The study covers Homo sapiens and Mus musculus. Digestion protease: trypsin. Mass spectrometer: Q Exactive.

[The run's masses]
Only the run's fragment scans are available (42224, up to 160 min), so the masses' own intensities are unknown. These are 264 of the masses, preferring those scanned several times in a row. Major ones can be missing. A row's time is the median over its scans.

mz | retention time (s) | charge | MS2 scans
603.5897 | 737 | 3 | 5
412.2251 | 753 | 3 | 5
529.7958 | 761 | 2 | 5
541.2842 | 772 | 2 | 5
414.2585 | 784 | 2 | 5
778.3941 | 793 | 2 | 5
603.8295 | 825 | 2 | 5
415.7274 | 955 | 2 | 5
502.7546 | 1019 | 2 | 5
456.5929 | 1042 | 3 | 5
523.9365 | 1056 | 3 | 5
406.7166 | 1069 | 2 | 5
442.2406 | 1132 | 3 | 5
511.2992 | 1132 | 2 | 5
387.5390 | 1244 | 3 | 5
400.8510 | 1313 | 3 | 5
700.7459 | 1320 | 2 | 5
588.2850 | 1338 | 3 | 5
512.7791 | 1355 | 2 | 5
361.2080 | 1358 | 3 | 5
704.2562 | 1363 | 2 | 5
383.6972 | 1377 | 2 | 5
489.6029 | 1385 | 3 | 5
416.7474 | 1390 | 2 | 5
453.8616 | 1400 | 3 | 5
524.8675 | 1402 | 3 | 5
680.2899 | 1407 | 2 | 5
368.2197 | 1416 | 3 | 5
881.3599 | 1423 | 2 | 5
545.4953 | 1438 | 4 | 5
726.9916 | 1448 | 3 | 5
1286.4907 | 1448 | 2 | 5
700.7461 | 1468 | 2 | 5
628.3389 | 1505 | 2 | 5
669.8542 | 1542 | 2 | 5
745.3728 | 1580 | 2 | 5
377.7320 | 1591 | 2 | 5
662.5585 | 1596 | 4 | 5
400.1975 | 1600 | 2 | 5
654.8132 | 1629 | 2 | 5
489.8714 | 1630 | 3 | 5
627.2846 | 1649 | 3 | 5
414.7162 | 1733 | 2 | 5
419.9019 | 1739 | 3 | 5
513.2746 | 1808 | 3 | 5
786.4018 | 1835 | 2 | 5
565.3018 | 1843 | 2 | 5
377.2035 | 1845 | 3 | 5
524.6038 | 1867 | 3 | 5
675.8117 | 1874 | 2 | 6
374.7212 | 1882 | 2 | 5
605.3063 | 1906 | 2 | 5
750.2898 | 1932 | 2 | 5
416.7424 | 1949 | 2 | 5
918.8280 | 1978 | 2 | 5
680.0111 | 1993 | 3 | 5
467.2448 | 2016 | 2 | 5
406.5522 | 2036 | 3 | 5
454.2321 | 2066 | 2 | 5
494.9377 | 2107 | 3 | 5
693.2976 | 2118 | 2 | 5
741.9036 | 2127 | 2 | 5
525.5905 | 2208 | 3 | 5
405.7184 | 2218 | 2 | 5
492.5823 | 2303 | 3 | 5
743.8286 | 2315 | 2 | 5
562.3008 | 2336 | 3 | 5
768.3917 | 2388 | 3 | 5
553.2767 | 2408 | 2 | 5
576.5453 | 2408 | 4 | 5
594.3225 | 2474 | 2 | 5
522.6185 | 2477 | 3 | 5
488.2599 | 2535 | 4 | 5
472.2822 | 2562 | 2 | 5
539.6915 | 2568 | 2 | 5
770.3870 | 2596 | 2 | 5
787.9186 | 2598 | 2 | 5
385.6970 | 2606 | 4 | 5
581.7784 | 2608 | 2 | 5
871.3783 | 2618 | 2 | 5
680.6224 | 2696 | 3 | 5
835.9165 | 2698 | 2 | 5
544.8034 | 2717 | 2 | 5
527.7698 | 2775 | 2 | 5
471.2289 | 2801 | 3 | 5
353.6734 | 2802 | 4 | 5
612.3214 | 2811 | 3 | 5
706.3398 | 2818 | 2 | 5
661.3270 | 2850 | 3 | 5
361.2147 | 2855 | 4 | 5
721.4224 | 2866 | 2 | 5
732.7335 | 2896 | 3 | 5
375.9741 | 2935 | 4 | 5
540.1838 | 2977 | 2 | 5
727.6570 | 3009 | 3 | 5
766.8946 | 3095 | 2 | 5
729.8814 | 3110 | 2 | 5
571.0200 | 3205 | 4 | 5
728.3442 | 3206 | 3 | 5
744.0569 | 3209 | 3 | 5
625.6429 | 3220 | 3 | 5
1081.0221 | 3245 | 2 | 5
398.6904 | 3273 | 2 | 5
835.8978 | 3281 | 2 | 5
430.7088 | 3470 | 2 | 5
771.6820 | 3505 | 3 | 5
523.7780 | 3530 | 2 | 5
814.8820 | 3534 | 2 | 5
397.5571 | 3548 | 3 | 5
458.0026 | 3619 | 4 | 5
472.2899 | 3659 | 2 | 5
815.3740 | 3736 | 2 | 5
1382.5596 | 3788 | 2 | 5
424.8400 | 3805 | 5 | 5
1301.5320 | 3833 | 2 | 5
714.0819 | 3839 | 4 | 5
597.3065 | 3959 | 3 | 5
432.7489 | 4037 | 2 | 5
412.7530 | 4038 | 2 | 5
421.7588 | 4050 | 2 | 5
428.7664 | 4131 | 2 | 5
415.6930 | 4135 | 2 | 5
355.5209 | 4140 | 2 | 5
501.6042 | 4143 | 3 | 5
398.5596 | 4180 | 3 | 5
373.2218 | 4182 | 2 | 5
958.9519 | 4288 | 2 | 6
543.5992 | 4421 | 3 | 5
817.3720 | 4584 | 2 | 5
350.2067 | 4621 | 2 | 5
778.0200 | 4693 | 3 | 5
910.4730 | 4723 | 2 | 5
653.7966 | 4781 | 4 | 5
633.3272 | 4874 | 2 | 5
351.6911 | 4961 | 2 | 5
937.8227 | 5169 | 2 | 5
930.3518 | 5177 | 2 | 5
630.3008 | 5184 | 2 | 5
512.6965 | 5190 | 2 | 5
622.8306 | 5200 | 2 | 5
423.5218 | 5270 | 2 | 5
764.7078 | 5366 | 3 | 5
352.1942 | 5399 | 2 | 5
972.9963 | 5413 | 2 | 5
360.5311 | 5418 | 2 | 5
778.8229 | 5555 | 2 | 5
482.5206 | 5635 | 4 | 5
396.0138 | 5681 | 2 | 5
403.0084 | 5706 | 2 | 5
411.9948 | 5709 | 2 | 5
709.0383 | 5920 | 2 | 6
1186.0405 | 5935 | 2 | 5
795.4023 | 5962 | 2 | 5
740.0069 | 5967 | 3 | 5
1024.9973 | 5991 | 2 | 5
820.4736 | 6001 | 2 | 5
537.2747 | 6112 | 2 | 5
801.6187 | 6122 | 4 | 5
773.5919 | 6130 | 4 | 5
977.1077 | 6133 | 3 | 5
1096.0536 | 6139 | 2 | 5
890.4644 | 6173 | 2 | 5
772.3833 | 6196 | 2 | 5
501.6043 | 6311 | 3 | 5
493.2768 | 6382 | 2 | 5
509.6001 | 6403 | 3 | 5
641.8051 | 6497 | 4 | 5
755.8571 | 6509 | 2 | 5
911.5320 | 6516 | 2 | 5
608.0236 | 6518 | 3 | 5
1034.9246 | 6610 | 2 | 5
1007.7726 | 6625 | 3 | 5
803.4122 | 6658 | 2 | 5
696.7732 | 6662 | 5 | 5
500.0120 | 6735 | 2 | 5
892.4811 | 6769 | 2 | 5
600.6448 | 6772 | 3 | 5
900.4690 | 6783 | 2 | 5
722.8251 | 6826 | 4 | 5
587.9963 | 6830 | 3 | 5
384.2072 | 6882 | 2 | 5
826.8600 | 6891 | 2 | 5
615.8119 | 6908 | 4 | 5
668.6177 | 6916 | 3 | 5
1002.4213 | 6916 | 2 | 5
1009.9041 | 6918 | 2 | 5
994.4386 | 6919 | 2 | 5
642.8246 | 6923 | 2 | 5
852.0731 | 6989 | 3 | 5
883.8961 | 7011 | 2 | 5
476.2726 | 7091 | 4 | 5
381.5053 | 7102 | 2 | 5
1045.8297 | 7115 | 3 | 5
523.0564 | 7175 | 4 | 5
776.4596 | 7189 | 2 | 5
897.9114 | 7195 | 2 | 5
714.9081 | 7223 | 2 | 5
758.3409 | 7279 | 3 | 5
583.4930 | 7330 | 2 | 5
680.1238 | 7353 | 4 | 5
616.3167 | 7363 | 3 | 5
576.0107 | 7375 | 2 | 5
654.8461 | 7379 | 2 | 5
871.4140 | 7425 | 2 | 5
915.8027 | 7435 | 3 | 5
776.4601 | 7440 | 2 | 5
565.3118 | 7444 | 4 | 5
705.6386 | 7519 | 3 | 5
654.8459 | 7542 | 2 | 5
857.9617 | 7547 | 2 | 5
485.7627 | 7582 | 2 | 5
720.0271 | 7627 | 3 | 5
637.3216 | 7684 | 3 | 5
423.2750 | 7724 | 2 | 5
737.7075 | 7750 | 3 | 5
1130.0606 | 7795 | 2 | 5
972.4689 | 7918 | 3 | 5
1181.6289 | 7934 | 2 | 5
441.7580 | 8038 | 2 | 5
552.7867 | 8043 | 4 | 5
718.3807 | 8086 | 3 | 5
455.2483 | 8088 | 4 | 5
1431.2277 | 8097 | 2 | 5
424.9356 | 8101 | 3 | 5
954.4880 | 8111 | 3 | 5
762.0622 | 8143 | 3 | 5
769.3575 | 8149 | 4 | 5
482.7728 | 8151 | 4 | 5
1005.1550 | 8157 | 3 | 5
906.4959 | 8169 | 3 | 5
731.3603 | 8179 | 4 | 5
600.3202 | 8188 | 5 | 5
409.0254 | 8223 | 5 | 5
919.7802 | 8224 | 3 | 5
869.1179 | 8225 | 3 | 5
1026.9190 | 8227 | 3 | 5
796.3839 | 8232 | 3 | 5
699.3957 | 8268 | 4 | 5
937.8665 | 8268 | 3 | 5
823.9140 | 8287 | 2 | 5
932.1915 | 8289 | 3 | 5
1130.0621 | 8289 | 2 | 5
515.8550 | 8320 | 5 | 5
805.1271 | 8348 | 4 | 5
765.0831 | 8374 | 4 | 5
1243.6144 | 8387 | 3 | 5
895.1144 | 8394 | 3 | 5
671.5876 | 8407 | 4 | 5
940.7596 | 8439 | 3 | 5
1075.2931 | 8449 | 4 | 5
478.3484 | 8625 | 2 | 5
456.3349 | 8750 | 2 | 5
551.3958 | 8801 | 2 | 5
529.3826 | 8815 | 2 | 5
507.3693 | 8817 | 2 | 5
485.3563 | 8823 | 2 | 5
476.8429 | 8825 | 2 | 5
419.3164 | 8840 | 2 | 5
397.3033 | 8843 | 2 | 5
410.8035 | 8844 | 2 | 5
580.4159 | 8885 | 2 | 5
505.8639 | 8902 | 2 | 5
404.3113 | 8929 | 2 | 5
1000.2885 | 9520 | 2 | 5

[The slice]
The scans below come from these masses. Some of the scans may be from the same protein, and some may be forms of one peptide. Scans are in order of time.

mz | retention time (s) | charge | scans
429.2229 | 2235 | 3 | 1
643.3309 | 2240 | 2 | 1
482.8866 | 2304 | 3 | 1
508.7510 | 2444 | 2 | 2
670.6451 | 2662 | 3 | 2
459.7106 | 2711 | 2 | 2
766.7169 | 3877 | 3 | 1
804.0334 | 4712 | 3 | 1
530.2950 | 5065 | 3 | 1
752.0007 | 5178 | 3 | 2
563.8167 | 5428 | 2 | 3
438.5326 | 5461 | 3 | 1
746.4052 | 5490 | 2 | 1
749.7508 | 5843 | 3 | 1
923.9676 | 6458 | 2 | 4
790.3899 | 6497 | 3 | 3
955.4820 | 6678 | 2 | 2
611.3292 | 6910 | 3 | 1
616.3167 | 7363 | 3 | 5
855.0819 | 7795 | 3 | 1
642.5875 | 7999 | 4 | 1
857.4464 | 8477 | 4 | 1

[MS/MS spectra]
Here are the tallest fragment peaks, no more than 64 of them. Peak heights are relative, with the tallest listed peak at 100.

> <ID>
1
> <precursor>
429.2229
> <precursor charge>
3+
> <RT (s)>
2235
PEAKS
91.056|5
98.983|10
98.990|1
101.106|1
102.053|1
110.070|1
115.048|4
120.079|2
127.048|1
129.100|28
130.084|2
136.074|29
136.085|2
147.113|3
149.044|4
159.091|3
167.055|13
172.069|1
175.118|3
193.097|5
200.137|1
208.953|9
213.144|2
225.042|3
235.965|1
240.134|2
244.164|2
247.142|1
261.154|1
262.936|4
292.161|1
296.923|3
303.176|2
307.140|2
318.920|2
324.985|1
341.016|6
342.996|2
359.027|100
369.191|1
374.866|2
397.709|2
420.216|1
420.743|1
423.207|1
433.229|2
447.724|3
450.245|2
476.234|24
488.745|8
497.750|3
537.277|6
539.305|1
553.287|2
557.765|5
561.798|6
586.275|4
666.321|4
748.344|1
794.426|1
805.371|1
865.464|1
Possible identities: {"YKEAKESFQR": 0.99}
Explained peaks:
- Imm-K, 101.106
- Imm-E, 102.053
- Imm-F, 120.079
- Imm-Y, 136.074
- y1, 175.118
- b2, 292.161
- y2, 303.176
- y9+++, 374.866
- y6++, 397.709
- y7++, 433.229
- y3, 450.245
- y8-H2O++, 488.745
- y8++, 497.750
- y4, 537.277
- y9-NH3++, 553.287
- y9++, 561.798
- y5, 666.321

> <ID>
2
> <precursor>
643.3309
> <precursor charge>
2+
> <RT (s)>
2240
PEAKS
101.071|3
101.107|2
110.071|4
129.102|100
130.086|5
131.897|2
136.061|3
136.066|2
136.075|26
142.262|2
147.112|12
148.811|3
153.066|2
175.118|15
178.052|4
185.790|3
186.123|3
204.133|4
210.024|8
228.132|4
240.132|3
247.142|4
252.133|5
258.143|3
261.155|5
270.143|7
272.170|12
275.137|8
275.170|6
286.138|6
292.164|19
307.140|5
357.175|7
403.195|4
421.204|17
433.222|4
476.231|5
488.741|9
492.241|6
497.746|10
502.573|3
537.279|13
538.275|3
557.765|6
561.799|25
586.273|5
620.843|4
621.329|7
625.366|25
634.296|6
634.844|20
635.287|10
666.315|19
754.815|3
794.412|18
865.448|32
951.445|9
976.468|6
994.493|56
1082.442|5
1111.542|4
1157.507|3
Same neutral mass as scan 1, at another charge and at about the same time. Recurring here: that scan's b2, y1, y4, y5, y7++, y8++ and y9++.
Possible identities: {"YKEAKESFQR": 0.99}
Explained peaks:
- Imm-Q, 101.071
- Imm-K, 101.107
- Imm-Y, 136.075
- y1, 175.118
- int KE-H2O, 240.132
- int KE, 258.143
- b2-NH3, 275.137
- b2, 292.164
- b3-H2O, 403.195
- b3, 421.204
- y7++, 433.222
- y8-H2O++, 488.741
- b4, 492.241
- y8++, 497.746
- y4, 537.279
- y9++, 561.799
- y5, 666.315
- y6, 794.412
- y7, 865.448
- y8-H2O, 976.468
- y8, 994.493
- b9, 1111.542

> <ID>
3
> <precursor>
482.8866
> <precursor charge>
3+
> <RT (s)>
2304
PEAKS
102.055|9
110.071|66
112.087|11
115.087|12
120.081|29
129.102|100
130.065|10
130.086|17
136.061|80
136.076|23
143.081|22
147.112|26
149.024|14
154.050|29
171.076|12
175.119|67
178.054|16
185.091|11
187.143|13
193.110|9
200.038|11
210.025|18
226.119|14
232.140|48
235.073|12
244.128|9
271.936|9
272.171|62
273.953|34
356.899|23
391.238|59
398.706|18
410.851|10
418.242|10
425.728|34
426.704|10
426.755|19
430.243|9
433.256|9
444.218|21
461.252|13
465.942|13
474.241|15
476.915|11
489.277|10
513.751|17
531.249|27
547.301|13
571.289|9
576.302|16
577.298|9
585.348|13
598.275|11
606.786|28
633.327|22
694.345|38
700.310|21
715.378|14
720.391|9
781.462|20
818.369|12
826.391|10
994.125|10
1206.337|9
Possible identities: {"SM(ox)WTEHKSPDGR": 0.99}
Explained peaks:
- Imm-E, 102.055
- Imm-H, 110.071
- Imm-R-NH3, 112.087
- b2-CH4SO, 171.076
- y1, 175.119
- y2, 232.140
- b2, 235.073
- y7++, 398.706
- y4, 444.218
- y9++, 513.751
- y5, 531.249
- y10-NH3++, 598.275
- y10++, 606.786

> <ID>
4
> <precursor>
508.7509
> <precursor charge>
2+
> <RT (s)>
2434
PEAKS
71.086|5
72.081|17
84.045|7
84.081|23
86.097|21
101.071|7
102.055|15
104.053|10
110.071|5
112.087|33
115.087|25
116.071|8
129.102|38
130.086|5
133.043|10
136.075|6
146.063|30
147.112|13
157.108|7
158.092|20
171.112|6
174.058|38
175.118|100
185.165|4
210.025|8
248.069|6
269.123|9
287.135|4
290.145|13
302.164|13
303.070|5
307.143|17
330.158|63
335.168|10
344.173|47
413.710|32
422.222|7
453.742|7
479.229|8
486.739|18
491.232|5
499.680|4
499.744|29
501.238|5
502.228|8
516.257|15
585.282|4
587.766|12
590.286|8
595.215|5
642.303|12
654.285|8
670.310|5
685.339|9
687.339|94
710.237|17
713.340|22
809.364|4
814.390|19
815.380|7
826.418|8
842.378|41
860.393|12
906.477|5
Possible identities: {"(ac)-MRPGTGAER": 0.99}
Explained peaks:
- Imm-E-H2O, 84.045
- Imm-E, 102.055
- Imm-M, 104.053
- Imm-R-NH3, 112.087
- a1, 146.063
- y1-H2O, 157.108
- y1-NH3, 158.092
- b1, 174.058
- y1, 175.118
- y2-NH3, 287.135
- a2, 302.164
- b2, 330.158
- y7-H2O++, 335.168
- y7++, 344.173
- y8-NH3++, 413.710
- y8++, 422.222
- precursor-H2O++, 499.744
- b5, 585.282
- y6, 590.286
- b6, 642.303
- y7-NH3, 670.310
- a7, 685.339
- y7, 687.339
- b7, 713.340
- y8-NH3, 826.418
- b8, 842.378

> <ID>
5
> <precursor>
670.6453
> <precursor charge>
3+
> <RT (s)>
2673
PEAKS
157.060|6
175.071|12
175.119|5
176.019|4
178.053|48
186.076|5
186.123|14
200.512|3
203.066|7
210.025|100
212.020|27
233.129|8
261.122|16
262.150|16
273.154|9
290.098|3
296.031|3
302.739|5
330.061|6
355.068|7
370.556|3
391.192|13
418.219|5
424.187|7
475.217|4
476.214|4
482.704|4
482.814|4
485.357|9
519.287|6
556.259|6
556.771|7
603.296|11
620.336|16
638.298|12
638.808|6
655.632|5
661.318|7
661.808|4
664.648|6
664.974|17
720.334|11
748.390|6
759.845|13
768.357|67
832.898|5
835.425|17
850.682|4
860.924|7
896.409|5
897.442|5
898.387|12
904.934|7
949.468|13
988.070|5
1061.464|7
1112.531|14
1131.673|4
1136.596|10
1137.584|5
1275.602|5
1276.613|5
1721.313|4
Possible identities: {"SDSGKPYYYNSQTKESR": 0.99}
Explained peaks:
- a2, 175.071
- y1, 175.119
- int GK, 186.123
- b2, 203.066
- int PY-CO, 233.129
- int PY, 261.122
- y2, 262.150
- int SGK, 273.154
- b3, 290.098
- y3, 391.192
- y7++, 418.219
- int PYY, 424.187
- b5, 475.217
- y4, 519.287
- y9++, 556.771
- y5, 620.336
- y10++, 638.298
- precursor-H2O+++, 664.648
- precursor-NH3+++, 664.974
- y6, 748.390
- y12-NH3++, 759.845
- y12++, 768.357
- y7, 835.425
- y14++, 860.924
- b8, 898.387
- y8, 949.468
- b9, 1061.464
- y9, 1112.531
- y10, 1275.602
- y10 13C, 1276.613

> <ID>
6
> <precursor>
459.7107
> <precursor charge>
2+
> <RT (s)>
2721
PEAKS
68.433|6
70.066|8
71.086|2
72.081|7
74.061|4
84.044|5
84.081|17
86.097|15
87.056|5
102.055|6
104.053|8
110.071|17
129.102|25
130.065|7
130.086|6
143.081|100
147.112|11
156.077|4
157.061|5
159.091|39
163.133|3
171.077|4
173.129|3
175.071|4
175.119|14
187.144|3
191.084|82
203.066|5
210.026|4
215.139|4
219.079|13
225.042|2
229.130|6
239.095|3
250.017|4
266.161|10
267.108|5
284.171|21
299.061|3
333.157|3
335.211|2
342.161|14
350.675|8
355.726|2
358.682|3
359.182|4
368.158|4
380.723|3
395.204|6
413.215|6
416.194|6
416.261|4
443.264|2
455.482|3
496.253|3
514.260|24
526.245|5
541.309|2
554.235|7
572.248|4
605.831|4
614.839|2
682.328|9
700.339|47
Possible identities: {"SMWTEHK": 0.99}
Explained peaks:
- Imm-T, 74.061
- Imm-E-H2O, 84.044
- Imm-K-NH3, 84.081
- Imm-E, 102.055
- Imm-M, 104.053
- Imm-H, 110.071
- y1-H2O, 129.102
- y1-NH3, 130.086
- y1, 147.112
- Imm-W, 159.091
- a2, 191.084
- b2, 219.079
- y2-H2O, 266.161
- int EH, 267.108
- y2, 284.171
- y5-NH3++, 342.161
- y5++, 350.675
- int TEH, 368.158
- y3-H2O, 395.204
- y3, 413.215
- y6++, 416.194
- y4-H2O, 496.253
- y4, 514.260
- int WTEH, 554.235
- y5-H2O, 682.328
- y5, 700.339

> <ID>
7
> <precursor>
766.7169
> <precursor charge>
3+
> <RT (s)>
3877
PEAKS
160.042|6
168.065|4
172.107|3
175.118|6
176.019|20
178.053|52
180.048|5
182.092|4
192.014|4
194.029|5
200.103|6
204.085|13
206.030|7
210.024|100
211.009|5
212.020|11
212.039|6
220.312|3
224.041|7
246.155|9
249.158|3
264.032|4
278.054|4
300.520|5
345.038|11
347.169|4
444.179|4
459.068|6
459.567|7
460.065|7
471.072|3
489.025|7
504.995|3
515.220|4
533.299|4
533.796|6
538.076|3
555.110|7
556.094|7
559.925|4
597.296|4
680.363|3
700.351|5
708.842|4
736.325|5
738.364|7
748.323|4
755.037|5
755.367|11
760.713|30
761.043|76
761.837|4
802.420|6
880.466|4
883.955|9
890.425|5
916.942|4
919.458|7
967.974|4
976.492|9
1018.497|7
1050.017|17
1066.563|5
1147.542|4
Possible identities: {"QAFNAYKVQTEKEEKEEAR": 0.99}
Explained peaks:
- a2, 172.107
- y1, 175.118
- b2-H2O, 182.092
- b2, 200.103
- y2, 246.155
- b3, 347.169
- b4-NH3, 444.179
- b5-NH3, 515.220
- y17+++, 700.351
- y12++, 738.364
- precursor-H2O+++, 760.713
- precursor-NH3+++, 761.043
- y13++, 802.420
- y14++, 883.955
- y7, 890.425
- y15++, 919.458
- y16-NH3++, 967.974
- y16++, 976.492
- y8, 1018.497
- y17++, 1050.017
- y9, 1147.542

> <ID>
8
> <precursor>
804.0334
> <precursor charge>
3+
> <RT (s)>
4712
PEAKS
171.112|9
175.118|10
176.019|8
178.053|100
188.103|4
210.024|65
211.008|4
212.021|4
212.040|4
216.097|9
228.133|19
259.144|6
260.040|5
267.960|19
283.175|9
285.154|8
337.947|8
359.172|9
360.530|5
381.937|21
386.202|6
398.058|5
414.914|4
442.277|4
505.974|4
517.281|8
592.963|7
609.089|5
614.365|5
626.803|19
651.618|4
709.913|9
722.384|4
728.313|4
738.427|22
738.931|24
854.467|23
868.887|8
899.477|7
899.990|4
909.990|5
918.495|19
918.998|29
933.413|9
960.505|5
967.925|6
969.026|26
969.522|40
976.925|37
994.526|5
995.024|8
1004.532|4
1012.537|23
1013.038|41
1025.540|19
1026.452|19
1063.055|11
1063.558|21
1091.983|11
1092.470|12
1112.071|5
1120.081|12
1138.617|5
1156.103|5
Possible identities: {"GGLMVSEMESHPPSQGPGDGERR": 0.90}
Explained peaks:
- y1, 175.118
- b3, 228.133
- y4++, 259.144
- b4, 359.172
- y4, 517.281
- y12++, 626.803
- y16++, 868.887
- y17++, 933.413
- y18-H2O++, 967.925
- y18++, 976.925
- y19++, 1026.452
- y20++, 1091.983

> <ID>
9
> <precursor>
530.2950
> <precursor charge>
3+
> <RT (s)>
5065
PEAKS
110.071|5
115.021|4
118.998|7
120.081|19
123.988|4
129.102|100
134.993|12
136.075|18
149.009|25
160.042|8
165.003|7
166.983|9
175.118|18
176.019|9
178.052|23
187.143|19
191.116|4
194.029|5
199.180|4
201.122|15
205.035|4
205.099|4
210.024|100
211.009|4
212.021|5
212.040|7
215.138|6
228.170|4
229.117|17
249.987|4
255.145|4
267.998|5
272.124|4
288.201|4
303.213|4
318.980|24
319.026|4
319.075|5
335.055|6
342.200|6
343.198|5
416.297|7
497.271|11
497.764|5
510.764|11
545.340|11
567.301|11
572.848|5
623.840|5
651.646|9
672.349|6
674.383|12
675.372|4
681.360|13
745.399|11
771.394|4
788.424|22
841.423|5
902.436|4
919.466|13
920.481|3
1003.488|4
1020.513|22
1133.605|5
Possible identities: {"VKDLLTMNEELKR": 0.99}
Explained peaks:
- y1, 175.118
- b2, 228.170
- y2, 303.213
- int DLL, 342.200
- b3, 343.198
- y3, 416.297
- y12+++, 497.271
- y8++, 510.764
- y4, 545.340
- y9++, 567.301
- y10++, 623.840
- y11-H2O++, 672.349
- y5, 674.383
- y11++, 681.360
- y12++, 745.399
- y6-NH3, 771.394
- y6, 788.424
- y7-NH3, 902.436
- y7, 919.466
- y8-NH3, 1003.488
- y8, 1020.513
- y9, 1133.605

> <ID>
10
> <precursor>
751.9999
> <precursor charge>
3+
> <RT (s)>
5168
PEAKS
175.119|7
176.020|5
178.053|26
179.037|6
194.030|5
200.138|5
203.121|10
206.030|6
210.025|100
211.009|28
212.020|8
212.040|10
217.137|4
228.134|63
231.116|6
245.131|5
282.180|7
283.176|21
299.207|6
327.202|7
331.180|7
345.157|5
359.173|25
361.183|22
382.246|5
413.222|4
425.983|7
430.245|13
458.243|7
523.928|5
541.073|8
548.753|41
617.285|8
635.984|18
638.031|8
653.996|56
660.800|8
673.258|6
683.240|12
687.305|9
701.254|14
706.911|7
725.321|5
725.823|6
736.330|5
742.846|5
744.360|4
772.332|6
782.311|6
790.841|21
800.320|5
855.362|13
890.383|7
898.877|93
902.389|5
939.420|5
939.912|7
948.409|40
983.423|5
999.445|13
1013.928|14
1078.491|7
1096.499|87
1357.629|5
Compared with scan 8, this peptide measures about 156.10 Da lighter. Shared peaks include scan 8's b3, b4 and y1. Moved by the same mass, divided by the ion's charge: that scan's y4 to 361.183 (y3 here), y12++ to 548.753 (y11++ here), y16++ to 790.841 (y15++ here), y17++ to 855.362 (y16++ here), y18++ to 898.877 (y17++ here).
Possible identities: {"GGLMVSEMESHPPSQGPGDGER": 0.99}
Explained peaks:
- y1, 175.119
- a3, 200.138
- int MV-CO, 203.121
- int LM-CO, 217.137
- b3, 228.134
- int MV, 231.116
- int LM, 245.131
- a4, 331.180
- b4, 359.173
- y3, 361.183
- a5, 430.245
- b5, 458.243
- y11++, 548.753
- y12++, 617.285
- y13++, 660.800
- y7, 687.305
- y14++, 725.321
- y14++ 13C, 725.823
- y15++, 790.841
- y16++, 855.362
- y17++, 898.877
- y9, 902.389
- y18++, 948.409
- y10, 999.445
- y19++, 1013.928
- y11-H2O, 1078.491
- y11, 1096.499

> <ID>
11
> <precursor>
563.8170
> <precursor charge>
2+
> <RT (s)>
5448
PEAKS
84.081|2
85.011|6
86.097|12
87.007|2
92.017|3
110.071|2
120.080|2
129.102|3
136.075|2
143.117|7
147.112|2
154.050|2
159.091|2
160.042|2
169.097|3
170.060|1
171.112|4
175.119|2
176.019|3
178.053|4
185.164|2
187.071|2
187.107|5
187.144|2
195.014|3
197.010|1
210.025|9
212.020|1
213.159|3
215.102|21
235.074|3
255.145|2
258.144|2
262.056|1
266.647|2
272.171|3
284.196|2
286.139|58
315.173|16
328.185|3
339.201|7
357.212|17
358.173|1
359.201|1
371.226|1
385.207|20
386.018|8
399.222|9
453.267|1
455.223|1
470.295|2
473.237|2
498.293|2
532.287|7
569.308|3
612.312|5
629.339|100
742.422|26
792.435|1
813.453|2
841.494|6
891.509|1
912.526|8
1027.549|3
Possible identities: {"VDAKAK(ac)EAPR": 0.15, "VDAK(ac)AKEAPR": 0.10, "none of these": 0.75}
Explained peaks for the first candidate:
- Imm-K-NH3, 84.081
- Imm-K(ac), 143.117
- y1, 175.119
- a2, 187.107
- b2, 215.102
- y2-NH3, 255.145
- a3, 258.144
- y2, 272.171
- b3, 286.139
- y4-NH3, 455.223
- y7, 841.494
- y8, 912.526
- y9, 1027.549

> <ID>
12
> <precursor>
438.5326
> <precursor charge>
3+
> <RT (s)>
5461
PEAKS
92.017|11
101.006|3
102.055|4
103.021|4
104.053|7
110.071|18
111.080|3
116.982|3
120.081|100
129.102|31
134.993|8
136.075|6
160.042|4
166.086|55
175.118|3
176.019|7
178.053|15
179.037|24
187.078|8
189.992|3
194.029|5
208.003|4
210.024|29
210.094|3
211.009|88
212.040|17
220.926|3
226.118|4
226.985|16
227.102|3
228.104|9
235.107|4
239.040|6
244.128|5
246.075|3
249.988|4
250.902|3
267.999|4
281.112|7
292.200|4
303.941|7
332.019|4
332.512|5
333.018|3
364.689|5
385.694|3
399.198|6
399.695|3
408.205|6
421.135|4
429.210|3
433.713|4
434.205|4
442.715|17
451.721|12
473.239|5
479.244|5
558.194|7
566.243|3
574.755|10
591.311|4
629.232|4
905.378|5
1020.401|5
Possible identities: {"KDYLAHSSMDF": 0.99}
Explained peaks:
- Imm-M, 104.053
- Imm-H, 110.071
- Imm-F, 120.081
- Imm-Y, 136.075
- y1, 166.086
- b2-H2O, 226.118
- b2-NH3, 227.102
- b2, 244.128
- y2, 281.112
- b6++, 364.689
- b7-H2O++, 399.198
- b7-NH3++, 399.695
- b7++, 408.205
- int SSMD, 421.135
- b8-H2O++, 442.715
- b8++, 451.721
- b10-NH3++, 566.243
- b10++, 574.755
- b5, 591.311

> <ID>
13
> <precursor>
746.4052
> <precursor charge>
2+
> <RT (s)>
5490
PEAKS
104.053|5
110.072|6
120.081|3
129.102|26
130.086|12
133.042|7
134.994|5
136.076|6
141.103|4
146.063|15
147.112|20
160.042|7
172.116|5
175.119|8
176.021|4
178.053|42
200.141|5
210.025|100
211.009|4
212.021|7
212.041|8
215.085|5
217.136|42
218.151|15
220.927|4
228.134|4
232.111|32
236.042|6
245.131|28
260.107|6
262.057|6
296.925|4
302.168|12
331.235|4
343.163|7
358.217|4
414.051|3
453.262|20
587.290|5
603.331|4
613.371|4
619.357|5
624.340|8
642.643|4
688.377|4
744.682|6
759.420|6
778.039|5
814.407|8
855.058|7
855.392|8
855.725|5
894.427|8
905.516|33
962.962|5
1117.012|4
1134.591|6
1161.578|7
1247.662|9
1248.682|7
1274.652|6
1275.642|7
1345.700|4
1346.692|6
Possible identities: {"MIINDPRYSALAK": 0.99}
Explained peaks:
- Imm-M, 104.053
- y1-H2O, 129.102
- y1-NH3, 130.086
- Imm-Y, 136.076
- y1, 147.112
- y2-H2O, 200.141
- a2, 217.136
- y2, 218.151
- b2, 245.131
- y3, 331.235
- int IND, 343.163
- b3, 358.217
- y8++, 453.262
- b5, 587.290
- y11++, 624.340
- int PRYSAL, 688.377
- y8, 905.516
- y10, 1134.591
- b10, 1161.578
- y11, 1247.662
- b11, 1274.652
- b12, 1345.700
- b12 13C, 1346.692

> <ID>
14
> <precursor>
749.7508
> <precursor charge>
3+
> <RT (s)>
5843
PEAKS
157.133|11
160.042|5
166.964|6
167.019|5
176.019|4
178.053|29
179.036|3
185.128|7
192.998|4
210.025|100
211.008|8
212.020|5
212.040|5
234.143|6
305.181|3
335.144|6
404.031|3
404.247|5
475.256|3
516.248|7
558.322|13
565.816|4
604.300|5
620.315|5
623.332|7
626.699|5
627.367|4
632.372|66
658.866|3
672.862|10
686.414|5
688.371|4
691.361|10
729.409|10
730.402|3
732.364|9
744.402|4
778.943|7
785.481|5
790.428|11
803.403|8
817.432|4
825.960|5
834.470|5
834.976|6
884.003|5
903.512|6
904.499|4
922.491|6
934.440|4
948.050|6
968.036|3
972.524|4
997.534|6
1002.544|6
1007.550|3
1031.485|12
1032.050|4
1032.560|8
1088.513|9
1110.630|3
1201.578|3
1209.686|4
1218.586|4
Possible identities: {"AIEAFREGKKDVLVATDVASK": 0.99}
Explained peaks:
- a2, 157.133
- b2, 185.128
- y2, 234.143
- y3, 305.181
- y4, 404.247
- b10++, 565.816
- y6, 620.315
- b11++, 623.332
- b12++, 672.862
- b6, 688.371
- y7, 691.361
- b13++, 729.409
- b14++, 778.943
- y8, 790.428
- b7, 817.432
- y9, 903.512
- b17++, 922.491
- b9, 1002.544
- b19++, 1007.550
- y19++, 1032.050
- y19++ 13C, 1032.560

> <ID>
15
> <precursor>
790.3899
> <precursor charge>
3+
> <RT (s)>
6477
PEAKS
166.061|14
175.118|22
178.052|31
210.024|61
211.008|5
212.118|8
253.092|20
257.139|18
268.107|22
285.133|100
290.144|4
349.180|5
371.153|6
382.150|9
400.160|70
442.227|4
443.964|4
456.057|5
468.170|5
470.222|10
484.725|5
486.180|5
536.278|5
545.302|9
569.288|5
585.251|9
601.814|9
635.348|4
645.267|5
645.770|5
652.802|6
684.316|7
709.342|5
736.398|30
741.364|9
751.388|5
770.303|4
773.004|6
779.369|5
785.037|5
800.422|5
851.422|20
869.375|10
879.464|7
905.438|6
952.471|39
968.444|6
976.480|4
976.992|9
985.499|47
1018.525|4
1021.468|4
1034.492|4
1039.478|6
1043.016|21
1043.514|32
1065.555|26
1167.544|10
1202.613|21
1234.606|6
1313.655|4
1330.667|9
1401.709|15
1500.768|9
Possible identities: {"FHDPDSAVVAQHLTNTVFVDR with an M+1 precursor": 0.90}
Explained peaks:
- y1, 175.118
- a2, 257.139
- b2, 285.133
- y2, 290.144
- int PDSA, 371.153
- b3-H2O, 382.150
- b3, 400.160
- int PDSAV, 470.222
- b9++, 484.725
- y4, 536.278
- int PDSAVV, 569.288
- y5, 635.348
- b12++, 652.802
- b13++, 709.342
- y6, 736.398
- b7, 770.303
- b8, 869.375
- b9, 968.444
- b10-H2O, 1021.468
- b10, 1039.478
- b11, 1167.544

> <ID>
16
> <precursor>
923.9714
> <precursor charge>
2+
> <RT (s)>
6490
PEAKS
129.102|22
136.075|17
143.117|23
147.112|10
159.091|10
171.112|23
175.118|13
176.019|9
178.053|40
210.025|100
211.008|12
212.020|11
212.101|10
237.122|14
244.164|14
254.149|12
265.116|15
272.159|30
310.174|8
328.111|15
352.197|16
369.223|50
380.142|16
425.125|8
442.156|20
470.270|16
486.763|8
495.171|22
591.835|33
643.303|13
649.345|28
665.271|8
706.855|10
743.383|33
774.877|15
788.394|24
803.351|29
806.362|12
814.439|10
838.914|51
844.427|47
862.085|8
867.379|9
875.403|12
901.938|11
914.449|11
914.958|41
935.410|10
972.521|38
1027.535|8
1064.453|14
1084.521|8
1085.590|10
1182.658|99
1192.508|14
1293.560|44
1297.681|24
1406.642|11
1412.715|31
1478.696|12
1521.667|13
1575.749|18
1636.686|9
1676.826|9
Possible identities: {"GITYDDPIKTSWTPPR": 0.99}
Explained peaks:
- Imm-Y, 136.075
- a2, 143.117
- Imm-W, 159.091
- b2, 171.112
- y1, 175.118
- int TY-CO, 237.122
- a3, 244.164
- b3-H2O, 254.149
- int TY, 265.116
- b3, 272.159
- int DDP, 328.111
- y3-NH3, 352.197
- y3, 369.223
- int TYD, 380.142
- y4, 470.270
- y8++, 486.763
- int TYDD, 495.171
- y10++, 591.835
- y11++, 649.345
- b6, 665.271
- y12++, 706.855
- y6, 743.383
- b14++, 788.394
- y14++, 838.914
- y7, 844.427
- b8, 875.403
- precursor-H2O++, 914.958
- y8, 972.521
- y9, 1085.590
- y10, 1182.658
- y11, 1297.681
- y12, 1412.715
- b13, 1478.696
- b14, 1575.749
- y14, 1676.826
Looks chimeric with: NPDDITQEEYGEFYK, charge 2, m/z 924.40; its peaks: y1 147.112, b2 212.101, y2 310.174, b4 442.156, y5 643.303, y6 806.362, y7 935.410, y8 1064.453, y9 1192.508, y10 1293.560, y11 1406.642, y12 1521.667, y13 1636.686

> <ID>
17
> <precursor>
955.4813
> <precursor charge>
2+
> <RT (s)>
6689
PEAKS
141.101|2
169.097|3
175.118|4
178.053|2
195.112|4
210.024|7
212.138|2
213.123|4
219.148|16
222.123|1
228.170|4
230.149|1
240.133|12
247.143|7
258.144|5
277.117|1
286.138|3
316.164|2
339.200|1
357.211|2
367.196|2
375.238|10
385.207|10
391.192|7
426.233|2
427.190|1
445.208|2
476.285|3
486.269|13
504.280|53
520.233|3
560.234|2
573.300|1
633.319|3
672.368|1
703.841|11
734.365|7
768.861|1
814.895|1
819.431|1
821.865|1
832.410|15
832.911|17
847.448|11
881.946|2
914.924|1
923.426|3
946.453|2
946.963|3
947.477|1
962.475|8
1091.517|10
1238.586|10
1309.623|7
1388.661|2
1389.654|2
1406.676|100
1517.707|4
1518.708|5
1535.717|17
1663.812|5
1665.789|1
Possible identities: {"FVKEPAFEDITLESER": 0.99}
Explained peaks:
- int PA-CO, 141.101
- int PA, 169.097
- y1, 175.118
- a2, 219.148
- int VK, 228.170
- int KE-CO, 230.149
- int KE-H2O, 240.133
- b2, 247.143
- int KE, 258.144
- int FE, 277.117
- int PAF, 316.164
- int VKE-H2O, 339.200
- int VKE, 357.211
- b3, 375.238
- y3, 391.192
- int KEPA, 426.233
- int EPAF, 445.208
- a4, 476.285
- b4-H2O, 486.269
- b4, 504.280
- y4, 520.233
- int PAFED, 560.234
- y5, 633.319
- b6, 672.368
- y12++, 703.841
- y6, 734.365
- b7, 819.431
- y14++, 832.410
- y14++ 13C, 832.911
- y7, 847.448
- y15++, 881.946
- precursor-NH3++, 946.963
- y8, 962.475
- y9, 1091.517
- y10, 1238.586
- y11, 1309.623
- y12-H2O, 1388.661
- y12-NH3, 1389.654
- y12, 1406.676
- y13-H2O, 1517.707
- y13-H2O 13C, 1518.708
- y13, 1535.717
- y14, 1663.812

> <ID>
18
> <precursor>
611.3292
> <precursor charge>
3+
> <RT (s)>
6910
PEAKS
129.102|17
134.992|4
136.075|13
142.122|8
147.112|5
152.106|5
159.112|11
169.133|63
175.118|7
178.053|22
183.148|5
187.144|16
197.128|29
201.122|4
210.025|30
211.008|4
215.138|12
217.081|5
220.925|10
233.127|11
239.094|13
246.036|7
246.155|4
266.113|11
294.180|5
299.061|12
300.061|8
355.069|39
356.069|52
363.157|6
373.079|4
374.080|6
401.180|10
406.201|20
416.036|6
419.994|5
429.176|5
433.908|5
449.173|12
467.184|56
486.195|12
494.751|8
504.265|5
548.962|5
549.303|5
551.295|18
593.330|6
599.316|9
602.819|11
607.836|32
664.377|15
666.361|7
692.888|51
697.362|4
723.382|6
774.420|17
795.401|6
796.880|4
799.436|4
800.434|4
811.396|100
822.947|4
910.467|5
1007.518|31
Possible identities: {"EGPYGLIIC(cam)PSRELAR with an M+1 precursor": 0.90}
Explained peaks:
- Imm-Y, 136.075
- y1, 175.118
- y2, 246.155
- b3-H2O, 266.113
- b4-H2O, 429.176
- b5-H2O, 486.195
- y8++, 494.751
- y9++, 551.295
- y10++, 607.836
- y11++, 664.377
- y12++, 692.888
- y13++, 774.420
- y14++, 822.947

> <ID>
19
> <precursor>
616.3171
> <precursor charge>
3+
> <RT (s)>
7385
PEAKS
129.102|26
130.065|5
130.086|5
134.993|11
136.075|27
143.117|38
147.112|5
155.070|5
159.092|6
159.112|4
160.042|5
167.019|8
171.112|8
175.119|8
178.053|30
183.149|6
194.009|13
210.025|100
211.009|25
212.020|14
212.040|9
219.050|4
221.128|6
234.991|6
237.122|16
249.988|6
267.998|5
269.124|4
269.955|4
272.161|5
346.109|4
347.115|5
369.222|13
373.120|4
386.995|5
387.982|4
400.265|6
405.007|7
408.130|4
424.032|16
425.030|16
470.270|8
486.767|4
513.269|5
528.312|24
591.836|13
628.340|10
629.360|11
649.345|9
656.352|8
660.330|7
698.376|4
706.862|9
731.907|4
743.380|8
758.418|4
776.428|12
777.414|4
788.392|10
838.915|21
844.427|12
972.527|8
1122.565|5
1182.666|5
The same neutral mass as scan 16, in a different charge state, but 15 min later. Recurring here: that scan's y7, y8, y8++, y10, y10++, y11++, y12++ and y14++.
Possible identities: {"GITYDDPIKTSWTPPR": 0.99}
Explained peaks:
- Imm-Y, 136.075
- a2, 143.117
- Imm-W, 159.092
- b2, 171.112
- y1, 175.119
- b3, 272.161
- y3, 369.222
- y4, 470.270
- y8++, 486.767
- y10++, 591.836
- y11++, 649.345
- y5, 656.352
- y12++, 706.862
- y6, 743.380
- b14++, 788.392
- y14++, 838.915
- y7, 844.427
- y8, 972.527
- y10, 1182.666

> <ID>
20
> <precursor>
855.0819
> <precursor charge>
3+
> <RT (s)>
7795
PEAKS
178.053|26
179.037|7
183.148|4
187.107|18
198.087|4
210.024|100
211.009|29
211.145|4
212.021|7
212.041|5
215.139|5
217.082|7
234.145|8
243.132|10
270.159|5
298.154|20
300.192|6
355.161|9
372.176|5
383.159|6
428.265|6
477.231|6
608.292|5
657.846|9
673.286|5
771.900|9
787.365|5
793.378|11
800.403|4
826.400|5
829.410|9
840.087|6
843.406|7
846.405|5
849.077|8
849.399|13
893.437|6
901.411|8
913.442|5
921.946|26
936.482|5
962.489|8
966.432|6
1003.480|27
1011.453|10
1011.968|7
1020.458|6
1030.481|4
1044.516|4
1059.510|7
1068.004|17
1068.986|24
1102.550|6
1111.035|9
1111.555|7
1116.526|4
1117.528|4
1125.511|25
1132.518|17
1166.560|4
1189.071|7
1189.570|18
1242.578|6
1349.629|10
Possible identities: {"SVLEEYGQDLDQLGEGDRVGVER": 0.90}
Explained peaks:
- b2, 187.107
- b3, 300.192
- int LEE, 372.176
- y12++, 657.846
- y14++, 771.900
- y15++, 829.410
- precursor-H2O+++, 849.077
- precursor-NH3+++, 849.399
- y16++, 893.437
- y17-NH3++, 913.442
- y17++, 921.946
- y18++, 1003.480
- y19++, 1068.004
- b10-H2O, 1116.526
- b10-H2O 13C, 1117.528
- y20++, 1132.518
- y21++, 1189.071
- y21++ 13C, 1189.570

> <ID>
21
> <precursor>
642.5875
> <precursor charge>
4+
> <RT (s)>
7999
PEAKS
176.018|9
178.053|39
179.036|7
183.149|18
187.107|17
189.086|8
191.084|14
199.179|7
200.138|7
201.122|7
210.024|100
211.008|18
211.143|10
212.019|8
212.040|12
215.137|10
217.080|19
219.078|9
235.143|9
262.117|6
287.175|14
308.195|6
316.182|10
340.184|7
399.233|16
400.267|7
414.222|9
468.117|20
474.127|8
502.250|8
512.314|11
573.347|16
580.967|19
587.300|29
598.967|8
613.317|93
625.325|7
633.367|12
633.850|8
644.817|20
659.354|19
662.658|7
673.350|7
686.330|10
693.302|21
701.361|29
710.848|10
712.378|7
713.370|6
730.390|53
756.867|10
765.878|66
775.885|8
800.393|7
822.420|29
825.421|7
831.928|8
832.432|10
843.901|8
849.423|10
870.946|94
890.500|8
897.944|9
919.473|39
Possible identities: {"SMLKQAAPPIELDAVWEDIRER": 0.99}
Explained peaks:
- int PI-CO, 183.149
- a2, 191.084
- int PI, 211.143
- b2, 219.078
- y4++, 287.175
- int PPI, 308.195
- int PIE, 340.184
- int IRE, 399.233
- b8++, 414.222
- y7++, 502.250
- y4, 573.347
- y14+++, 580.967
- y9++, 587.300
- y15+++, 613.317
- y10++, 644.817
- b6, 659.354
- y11++, 701.361
- b7-H2O, 712.378
- b7-NH3, 713.370
- b7, 730.390
- y12-H2O++, 756.867
- y12++, 765.878
- y6-NH3, 800.393
- y13++, 822.420
- y14++, 870.946
- y15++, 919.473

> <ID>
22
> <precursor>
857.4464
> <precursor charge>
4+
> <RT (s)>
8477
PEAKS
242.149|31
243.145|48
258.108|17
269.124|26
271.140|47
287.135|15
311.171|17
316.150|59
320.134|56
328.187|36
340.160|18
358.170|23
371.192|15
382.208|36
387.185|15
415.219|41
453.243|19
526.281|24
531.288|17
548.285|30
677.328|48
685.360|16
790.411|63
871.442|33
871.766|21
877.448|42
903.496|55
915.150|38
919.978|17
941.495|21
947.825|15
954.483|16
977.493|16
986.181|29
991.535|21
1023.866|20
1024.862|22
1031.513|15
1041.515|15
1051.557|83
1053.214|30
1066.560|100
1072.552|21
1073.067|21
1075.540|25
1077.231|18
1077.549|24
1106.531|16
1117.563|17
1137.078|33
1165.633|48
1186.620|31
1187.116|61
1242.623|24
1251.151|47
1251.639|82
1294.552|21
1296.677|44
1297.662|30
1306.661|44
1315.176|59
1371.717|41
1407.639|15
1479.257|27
Possible identities: {"AGAASLDVIQEVEYVKEEAKMVYLLEC(cam)LQK": 0.99}
Explained peaks:
- int IQ, 242.149
- a4, 243.145
- int QE, 258.108
- b4, 271.140
- int GAAS, 287.135
- int SLD, 316.150
- int LDV, 328.187
- b5-H2O, 340.160
- b5, 358.170
- int IQE, 371.192
- int KEE, 387.185
- int SLDV, 415.219
- b6-H2O, 453.243
- y4, 548.285
- y5, 677.328
- b8, 685.360
- y6, 790.411
- y14++, 877.448
- y7, 903.496
- y15++, 941.495
- y23+++, 947.825
- y24+++, 986.181
- y25+++, 1023.866
- y8, 1066.560
- y17++, 1072.552
- y18++, 1137.078
- y9, 1165.633
- y19++, 1186.620
- y19++ 13C, 1187.116
- y20-NH3++, 1242.623
- y20++, 1251.151
- y10, 1296.677
- y21-NH3++, 1306.661
- y21++, 1315.176
- y22++, 1371.717

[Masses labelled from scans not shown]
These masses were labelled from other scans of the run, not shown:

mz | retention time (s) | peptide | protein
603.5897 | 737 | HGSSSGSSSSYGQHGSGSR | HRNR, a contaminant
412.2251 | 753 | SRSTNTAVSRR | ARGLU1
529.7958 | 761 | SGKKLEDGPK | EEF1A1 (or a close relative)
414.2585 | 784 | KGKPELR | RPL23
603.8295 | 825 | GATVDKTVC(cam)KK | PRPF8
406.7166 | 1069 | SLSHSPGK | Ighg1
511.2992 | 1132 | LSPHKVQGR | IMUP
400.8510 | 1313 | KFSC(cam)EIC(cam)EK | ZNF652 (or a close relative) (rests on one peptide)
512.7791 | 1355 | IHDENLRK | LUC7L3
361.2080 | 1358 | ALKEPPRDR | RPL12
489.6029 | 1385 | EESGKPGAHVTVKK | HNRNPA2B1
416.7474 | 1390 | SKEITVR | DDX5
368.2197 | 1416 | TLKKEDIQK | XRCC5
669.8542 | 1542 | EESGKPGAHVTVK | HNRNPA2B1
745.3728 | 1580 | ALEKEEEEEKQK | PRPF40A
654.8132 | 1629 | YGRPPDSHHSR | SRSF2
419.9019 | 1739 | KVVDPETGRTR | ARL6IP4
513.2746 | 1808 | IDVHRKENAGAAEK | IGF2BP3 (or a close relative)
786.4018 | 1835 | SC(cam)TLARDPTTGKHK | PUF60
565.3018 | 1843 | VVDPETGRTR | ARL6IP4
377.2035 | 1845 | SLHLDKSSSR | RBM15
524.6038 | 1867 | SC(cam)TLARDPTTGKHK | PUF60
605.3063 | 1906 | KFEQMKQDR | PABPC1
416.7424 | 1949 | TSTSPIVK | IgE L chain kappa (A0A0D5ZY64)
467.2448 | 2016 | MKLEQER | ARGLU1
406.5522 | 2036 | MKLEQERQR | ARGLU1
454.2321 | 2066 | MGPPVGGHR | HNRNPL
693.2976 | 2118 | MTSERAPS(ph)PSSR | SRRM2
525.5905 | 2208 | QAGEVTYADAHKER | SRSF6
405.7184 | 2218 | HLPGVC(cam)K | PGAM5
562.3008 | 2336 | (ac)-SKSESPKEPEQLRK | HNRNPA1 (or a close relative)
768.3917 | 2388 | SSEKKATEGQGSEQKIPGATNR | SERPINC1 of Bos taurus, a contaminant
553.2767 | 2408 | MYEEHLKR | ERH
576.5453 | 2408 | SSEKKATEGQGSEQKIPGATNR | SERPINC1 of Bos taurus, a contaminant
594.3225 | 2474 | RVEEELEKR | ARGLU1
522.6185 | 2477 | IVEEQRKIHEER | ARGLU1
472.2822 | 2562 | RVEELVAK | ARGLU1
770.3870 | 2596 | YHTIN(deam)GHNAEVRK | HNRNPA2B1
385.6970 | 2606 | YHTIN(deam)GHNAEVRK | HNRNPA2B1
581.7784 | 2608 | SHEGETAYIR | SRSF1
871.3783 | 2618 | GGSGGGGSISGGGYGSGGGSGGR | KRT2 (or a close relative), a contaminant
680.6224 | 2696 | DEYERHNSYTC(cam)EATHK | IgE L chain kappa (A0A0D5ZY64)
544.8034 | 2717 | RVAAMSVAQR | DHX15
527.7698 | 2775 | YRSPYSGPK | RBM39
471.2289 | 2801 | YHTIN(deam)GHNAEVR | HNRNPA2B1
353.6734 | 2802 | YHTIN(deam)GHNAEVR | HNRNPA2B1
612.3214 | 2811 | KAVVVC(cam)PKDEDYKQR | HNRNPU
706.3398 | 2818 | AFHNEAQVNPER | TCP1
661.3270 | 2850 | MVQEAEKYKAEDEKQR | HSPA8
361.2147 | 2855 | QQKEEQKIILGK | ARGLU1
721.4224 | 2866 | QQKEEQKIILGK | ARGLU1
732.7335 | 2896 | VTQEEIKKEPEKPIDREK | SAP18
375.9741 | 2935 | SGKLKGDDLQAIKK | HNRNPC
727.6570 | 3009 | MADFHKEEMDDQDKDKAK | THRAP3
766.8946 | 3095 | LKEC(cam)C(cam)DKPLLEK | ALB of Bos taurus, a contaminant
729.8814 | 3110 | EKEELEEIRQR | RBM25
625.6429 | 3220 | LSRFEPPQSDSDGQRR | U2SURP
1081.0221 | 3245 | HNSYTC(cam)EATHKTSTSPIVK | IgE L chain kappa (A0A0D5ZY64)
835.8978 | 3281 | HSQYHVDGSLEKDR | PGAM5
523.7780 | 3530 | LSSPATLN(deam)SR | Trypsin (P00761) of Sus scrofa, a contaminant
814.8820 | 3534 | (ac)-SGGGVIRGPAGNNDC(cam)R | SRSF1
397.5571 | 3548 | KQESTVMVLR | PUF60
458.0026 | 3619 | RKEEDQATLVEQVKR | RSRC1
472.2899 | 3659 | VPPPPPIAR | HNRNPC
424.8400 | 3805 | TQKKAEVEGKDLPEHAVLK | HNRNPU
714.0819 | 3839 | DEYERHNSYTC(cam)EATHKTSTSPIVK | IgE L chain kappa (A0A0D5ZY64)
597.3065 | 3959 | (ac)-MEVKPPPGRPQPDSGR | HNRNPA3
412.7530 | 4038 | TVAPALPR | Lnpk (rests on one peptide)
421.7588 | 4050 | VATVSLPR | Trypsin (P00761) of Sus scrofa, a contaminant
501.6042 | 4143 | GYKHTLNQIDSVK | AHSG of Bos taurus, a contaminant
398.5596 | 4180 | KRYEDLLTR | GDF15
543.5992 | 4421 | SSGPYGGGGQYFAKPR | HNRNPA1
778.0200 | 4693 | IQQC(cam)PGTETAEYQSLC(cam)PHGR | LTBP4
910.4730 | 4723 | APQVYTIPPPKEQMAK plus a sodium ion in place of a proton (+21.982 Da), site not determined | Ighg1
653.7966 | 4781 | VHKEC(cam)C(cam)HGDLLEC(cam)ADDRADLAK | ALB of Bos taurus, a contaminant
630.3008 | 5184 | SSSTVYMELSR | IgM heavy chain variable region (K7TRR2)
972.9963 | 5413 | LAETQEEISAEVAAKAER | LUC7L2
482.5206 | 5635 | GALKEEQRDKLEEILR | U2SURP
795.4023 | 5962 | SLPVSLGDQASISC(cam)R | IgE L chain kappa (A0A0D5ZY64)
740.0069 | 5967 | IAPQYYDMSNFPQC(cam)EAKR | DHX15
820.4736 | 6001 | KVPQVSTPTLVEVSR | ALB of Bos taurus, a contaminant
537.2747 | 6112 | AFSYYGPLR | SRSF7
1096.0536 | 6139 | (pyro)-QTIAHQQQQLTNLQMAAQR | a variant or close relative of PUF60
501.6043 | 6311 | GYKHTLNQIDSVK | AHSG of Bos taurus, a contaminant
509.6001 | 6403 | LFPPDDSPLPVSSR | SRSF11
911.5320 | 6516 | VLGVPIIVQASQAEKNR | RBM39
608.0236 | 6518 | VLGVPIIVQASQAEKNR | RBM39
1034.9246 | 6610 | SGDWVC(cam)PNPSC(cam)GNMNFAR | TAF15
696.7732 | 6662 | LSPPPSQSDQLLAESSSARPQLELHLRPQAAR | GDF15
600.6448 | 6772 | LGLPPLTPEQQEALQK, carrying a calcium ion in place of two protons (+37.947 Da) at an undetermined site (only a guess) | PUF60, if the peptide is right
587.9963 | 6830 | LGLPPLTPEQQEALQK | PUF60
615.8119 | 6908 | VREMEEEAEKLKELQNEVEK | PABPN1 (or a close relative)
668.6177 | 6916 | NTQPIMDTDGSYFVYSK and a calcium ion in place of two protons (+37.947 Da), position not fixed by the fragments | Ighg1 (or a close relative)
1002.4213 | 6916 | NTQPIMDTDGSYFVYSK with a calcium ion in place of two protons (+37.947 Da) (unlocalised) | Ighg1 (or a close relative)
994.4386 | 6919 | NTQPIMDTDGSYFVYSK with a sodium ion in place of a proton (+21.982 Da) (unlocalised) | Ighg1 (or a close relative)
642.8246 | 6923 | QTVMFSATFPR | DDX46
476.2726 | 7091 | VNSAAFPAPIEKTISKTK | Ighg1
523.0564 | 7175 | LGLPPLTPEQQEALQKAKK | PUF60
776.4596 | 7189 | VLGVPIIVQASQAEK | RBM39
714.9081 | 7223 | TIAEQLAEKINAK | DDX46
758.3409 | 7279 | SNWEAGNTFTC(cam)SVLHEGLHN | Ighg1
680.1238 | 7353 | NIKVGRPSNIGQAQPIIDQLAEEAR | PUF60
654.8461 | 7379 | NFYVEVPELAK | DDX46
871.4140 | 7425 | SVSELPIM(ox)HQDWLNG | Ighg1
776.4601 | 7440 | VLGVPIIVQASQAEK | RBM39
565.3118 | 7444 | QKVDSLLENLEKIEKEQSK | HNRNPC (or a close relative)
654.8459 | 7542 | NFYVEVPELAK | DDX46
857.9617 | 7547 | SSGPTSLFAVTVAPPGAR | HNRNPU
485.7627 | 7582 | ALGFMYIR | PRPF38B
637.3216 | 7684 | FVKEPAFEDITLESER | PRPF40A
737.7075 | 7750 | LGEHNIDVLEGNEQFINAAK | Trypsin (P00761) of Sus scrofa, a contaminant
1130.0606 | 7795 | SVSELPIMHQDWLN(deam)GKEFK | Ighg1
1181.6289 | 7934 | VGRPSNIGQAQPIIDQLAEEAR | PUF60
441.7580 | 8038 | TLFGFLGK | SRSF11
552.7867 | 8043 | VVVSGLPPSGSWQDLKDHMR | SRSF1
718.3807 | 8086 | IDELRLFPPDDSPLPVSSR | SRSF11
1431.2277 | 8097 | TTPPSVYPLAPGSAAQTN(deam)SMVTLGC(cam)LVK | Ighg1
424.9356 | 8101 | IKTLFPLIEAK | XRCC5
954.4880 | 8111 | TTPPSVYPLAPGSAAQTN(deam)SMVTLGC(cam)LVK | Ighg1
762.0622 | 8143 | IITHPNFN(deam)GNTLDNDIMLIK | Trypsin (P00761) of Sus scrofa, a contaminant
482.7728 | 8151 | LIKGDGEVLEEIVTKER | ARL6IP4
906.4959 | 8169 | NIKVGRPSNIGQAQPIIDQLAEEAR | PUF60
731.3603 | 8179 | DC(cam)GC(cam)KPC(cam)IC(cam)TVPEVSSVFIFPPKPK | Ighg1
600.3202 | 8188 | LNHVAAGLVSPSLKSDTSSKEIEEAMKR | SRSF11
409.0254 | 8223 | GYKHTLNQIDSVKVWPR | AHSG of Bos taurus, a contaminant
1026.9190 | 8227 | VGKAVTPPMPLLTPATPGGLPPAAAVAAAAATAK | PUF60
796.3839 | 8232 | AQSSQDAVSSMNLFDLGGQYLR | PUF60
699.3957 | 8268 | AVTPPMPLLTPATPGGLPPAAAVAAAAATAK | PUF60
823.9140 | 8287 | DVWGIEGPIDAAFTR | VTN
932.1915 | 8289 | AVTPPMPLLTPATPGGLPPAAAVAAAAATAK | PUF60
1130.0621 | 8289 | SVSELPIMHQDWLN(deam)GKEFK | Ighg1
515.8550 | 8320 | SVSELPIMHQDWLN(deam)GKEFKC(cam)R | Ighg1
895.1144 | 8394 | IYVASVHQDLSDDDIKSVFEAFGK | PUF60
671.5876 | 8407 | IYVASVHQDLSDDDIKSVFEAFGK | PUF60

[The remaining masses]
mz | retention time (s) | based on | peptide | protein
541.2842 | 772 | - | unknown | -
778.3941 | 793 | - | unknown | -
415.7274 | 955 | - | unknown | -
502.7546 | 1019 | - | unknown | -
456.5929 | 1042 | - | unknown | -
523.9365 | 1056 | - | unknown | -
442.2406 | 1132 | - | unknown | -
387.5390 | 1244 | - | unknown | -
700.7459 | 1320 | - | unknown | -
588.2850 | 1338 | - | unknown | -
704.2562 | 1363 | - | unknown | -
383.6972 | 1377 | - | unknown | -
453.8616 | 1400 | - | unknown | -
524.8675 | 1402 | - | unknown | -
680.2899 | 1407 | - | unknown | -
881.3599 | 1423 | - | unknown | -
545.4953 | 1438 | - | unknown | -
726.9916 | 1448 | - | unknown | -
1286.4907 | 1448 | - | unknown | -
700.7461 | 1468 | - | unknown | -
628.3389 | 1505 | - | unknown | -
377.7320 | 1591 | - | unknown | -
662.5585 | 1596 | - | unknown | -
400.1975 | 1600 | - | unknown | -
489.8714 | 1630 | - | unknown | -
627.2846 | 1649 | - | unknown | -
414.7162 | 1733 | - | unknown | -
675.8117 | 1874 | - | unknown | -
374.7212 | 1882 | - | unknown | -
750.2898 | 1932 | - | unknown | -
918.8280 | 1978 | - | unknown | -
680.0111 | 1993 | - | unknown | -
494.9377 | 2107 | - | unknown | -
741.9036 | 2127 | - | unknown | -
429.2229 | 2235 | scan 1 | YKEAKESFQR | PRPF40A
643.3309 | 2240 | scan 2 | YKEAKESFQR | PRPF40A
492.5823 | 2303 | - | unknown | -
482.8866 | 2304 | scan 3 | SM(ox)WTEHKSPDGR | PRPF40A
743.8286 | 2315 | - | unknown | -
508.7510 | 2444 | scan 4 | (ac)-MRPGTGAER | PRPF40A
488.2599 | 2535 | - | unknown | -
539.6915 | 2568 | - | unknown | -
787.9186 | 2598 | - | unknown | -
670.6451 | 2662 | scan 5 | SDSGKPYYYNSQTKESR | PRPF40A
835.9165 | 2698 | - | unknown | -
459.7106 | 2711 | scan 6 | SMWTEHK | PRPF40A
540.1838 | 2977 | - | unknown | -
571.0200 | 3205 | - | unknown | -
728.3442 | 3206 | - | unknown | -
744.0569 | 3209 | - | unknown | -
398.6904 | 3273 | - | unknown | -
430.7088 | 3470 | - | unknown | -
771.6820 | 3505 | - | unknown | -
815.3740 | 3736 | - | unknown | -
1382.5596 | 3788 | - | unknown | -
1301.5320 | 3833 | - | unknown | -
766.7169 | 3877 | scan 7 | QAFNAYKVQTEKEEKEEAR | PRPF40A
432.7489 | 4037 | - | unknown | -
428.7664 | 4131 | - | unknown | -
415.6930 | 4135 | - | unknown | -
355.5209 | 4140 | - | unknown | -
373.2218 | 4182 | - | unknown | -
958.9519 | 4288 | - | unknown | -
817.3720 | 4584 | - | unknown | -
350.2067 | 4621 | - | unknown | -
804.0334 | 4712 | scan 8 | GGLMVSEMESHPPSQGPGDGERR | PRPF40A
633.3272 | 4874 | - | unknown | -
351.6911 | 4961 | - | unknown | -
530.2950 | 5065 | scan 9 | VKDLLTMNEELKR | TAF13
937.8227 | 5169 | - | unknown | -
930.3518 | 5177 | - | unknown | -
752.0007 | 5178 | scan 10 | GGLMVSEMESHPPSQGPGDGER | PRPF40A
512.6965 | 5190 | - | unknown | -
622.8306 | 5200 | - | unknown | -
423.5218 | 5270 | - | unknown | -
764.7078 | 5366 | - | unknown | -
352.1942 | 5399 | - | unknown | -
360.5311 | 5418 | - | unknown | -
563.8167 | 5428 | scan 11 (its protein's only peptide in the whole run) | VDAKAK(ac)EAPR (only a guess) | IHO1, if the peptide is right (rests on one peptide)
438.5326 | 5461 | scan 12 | KDYLAHSSMDF | DDX41
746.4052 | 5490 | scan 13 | MIINDPRYSALAK | PRPF40A
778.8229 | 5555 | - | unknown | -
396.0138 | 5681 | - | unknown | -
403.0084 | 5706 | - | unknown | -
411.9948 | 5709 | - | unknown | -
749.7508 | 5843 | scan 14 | AIEAFREGKKDVLVATDVASK | DDX41
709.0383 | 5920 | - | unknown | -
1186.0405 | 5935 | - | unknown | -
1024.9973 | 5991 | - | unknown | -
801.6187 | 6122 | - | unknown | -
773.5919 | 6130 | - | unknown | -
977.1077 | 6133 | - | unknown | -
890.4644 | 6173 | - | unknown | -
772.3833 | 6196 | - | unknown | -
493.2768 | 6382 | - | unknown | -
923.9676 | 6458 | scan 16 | GITYDDPIKTSWTPPR | DDX41
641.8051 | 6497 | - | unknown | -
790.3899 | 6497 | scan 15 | FHDPDSAVVAQHLTNTVFVDR with an M+1 precursor | SRSF11
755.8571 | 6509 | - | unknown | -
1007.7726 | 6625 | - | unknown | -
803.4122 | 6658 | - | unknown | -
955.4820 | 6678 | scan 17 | FVKEPAFEDITLESER | PRPF40A
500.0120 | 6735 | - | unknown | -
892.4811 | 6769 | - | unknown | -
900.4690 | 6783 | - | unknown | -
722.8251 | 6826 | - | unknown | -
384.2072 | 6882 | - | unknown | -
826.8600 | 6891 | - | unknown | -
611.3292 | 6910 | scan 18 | EGPYGLIIC(cam)PSRELAR with an M+1 precursor | DDX41
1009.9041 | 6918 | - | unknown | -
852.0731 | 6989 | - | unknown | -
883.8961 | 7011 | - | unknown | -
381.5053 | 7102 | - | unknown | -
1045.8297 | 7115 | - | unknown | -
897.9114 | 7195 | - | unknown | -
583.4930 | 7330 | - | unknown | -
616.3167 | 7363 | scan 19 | GITYDDPIKTSWTPPR | DDX41
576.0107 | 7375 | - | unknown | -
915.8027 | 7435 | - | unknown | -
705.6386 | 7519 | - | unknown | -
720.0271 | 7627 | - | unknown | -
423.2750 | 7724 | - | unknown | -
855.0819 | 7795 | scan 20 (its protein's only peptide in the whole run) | SVLEEYGQDLDQLGEGDRVGVER | NEURL4 (rests on one peptide)
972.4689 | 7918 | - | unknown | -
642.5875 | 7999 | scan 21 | SMLKQAAPPIELDAVWEDIRER | PRPF40A
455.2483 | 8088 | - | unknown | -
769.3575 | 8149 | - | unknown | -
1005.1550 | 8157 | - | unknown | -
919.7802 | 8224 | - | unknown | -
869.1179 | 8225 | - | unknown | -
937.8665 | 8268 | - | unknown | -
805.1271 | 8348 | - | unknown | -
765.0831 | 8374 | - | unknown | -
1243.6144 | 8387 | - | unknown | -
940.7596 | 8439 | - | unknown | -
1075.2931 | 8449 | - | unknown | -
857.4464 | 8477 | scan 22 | AGAASLDVIQEVEYVKEEAKMVYLLEC(cam)LQK | DDX41
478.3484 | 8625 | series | probably a PEG-type polymer or detergent, in a series 44.026 Da apart in neutral mass | -
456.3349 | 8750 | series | probably a PEG-type polymer or detergent, in a series 44.026 Da apart in neutral mass | -
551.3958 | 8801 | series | probably a PEG-type polymer or detergent, in a series 44.026 Da apart in neutral mass | -
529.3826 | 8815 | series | probably a PEG-type polymer or detergent, in a series 44.026 Da apart in neutral mass | -
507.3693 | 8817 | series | probably a PEG-type polymer or detergent, in a series 44.026 Da apart in neutral mass | -
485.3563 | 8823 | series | probably a PEG-type polymer or detergent, in a series 44.026 Da apart in neutral mass | -
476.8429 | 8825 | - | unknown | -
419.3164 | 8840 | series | probably a PEG-type polymer or detergent, in a series 44.026 Da apart in neutral mass | -
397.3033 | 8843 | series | probably a PEG-type polymer or detergent, in a series 44.026 Da apart in neutral mass | -
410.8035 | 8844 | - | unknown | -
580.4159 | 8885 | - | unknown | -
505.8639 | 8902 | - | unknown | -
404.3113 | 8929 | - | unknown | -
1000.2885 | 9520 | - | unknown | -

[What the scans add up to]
- Scans 1, 2, 3, 4, 5, 6, 7, 8, 10, 13, 17 and 21: 11 peptides of Pre-mRNA-processing factor 40 homolog A (PRPF40A, O75400). These scans cover residues 1-32, 144-155, 192-208, 421-433, 439-457, 460-469 and 752-789 of its 957 residues.
- Scans 12, 14, 16, 18, 19 and 22: 5 peptides of Probable ATP-dependent RNA helicase DDX41 (DDX41, Q9UJV9). These scans cover residues 135-150, 256-271, 401-430, 474-494 and 612-622 of its 622 residues.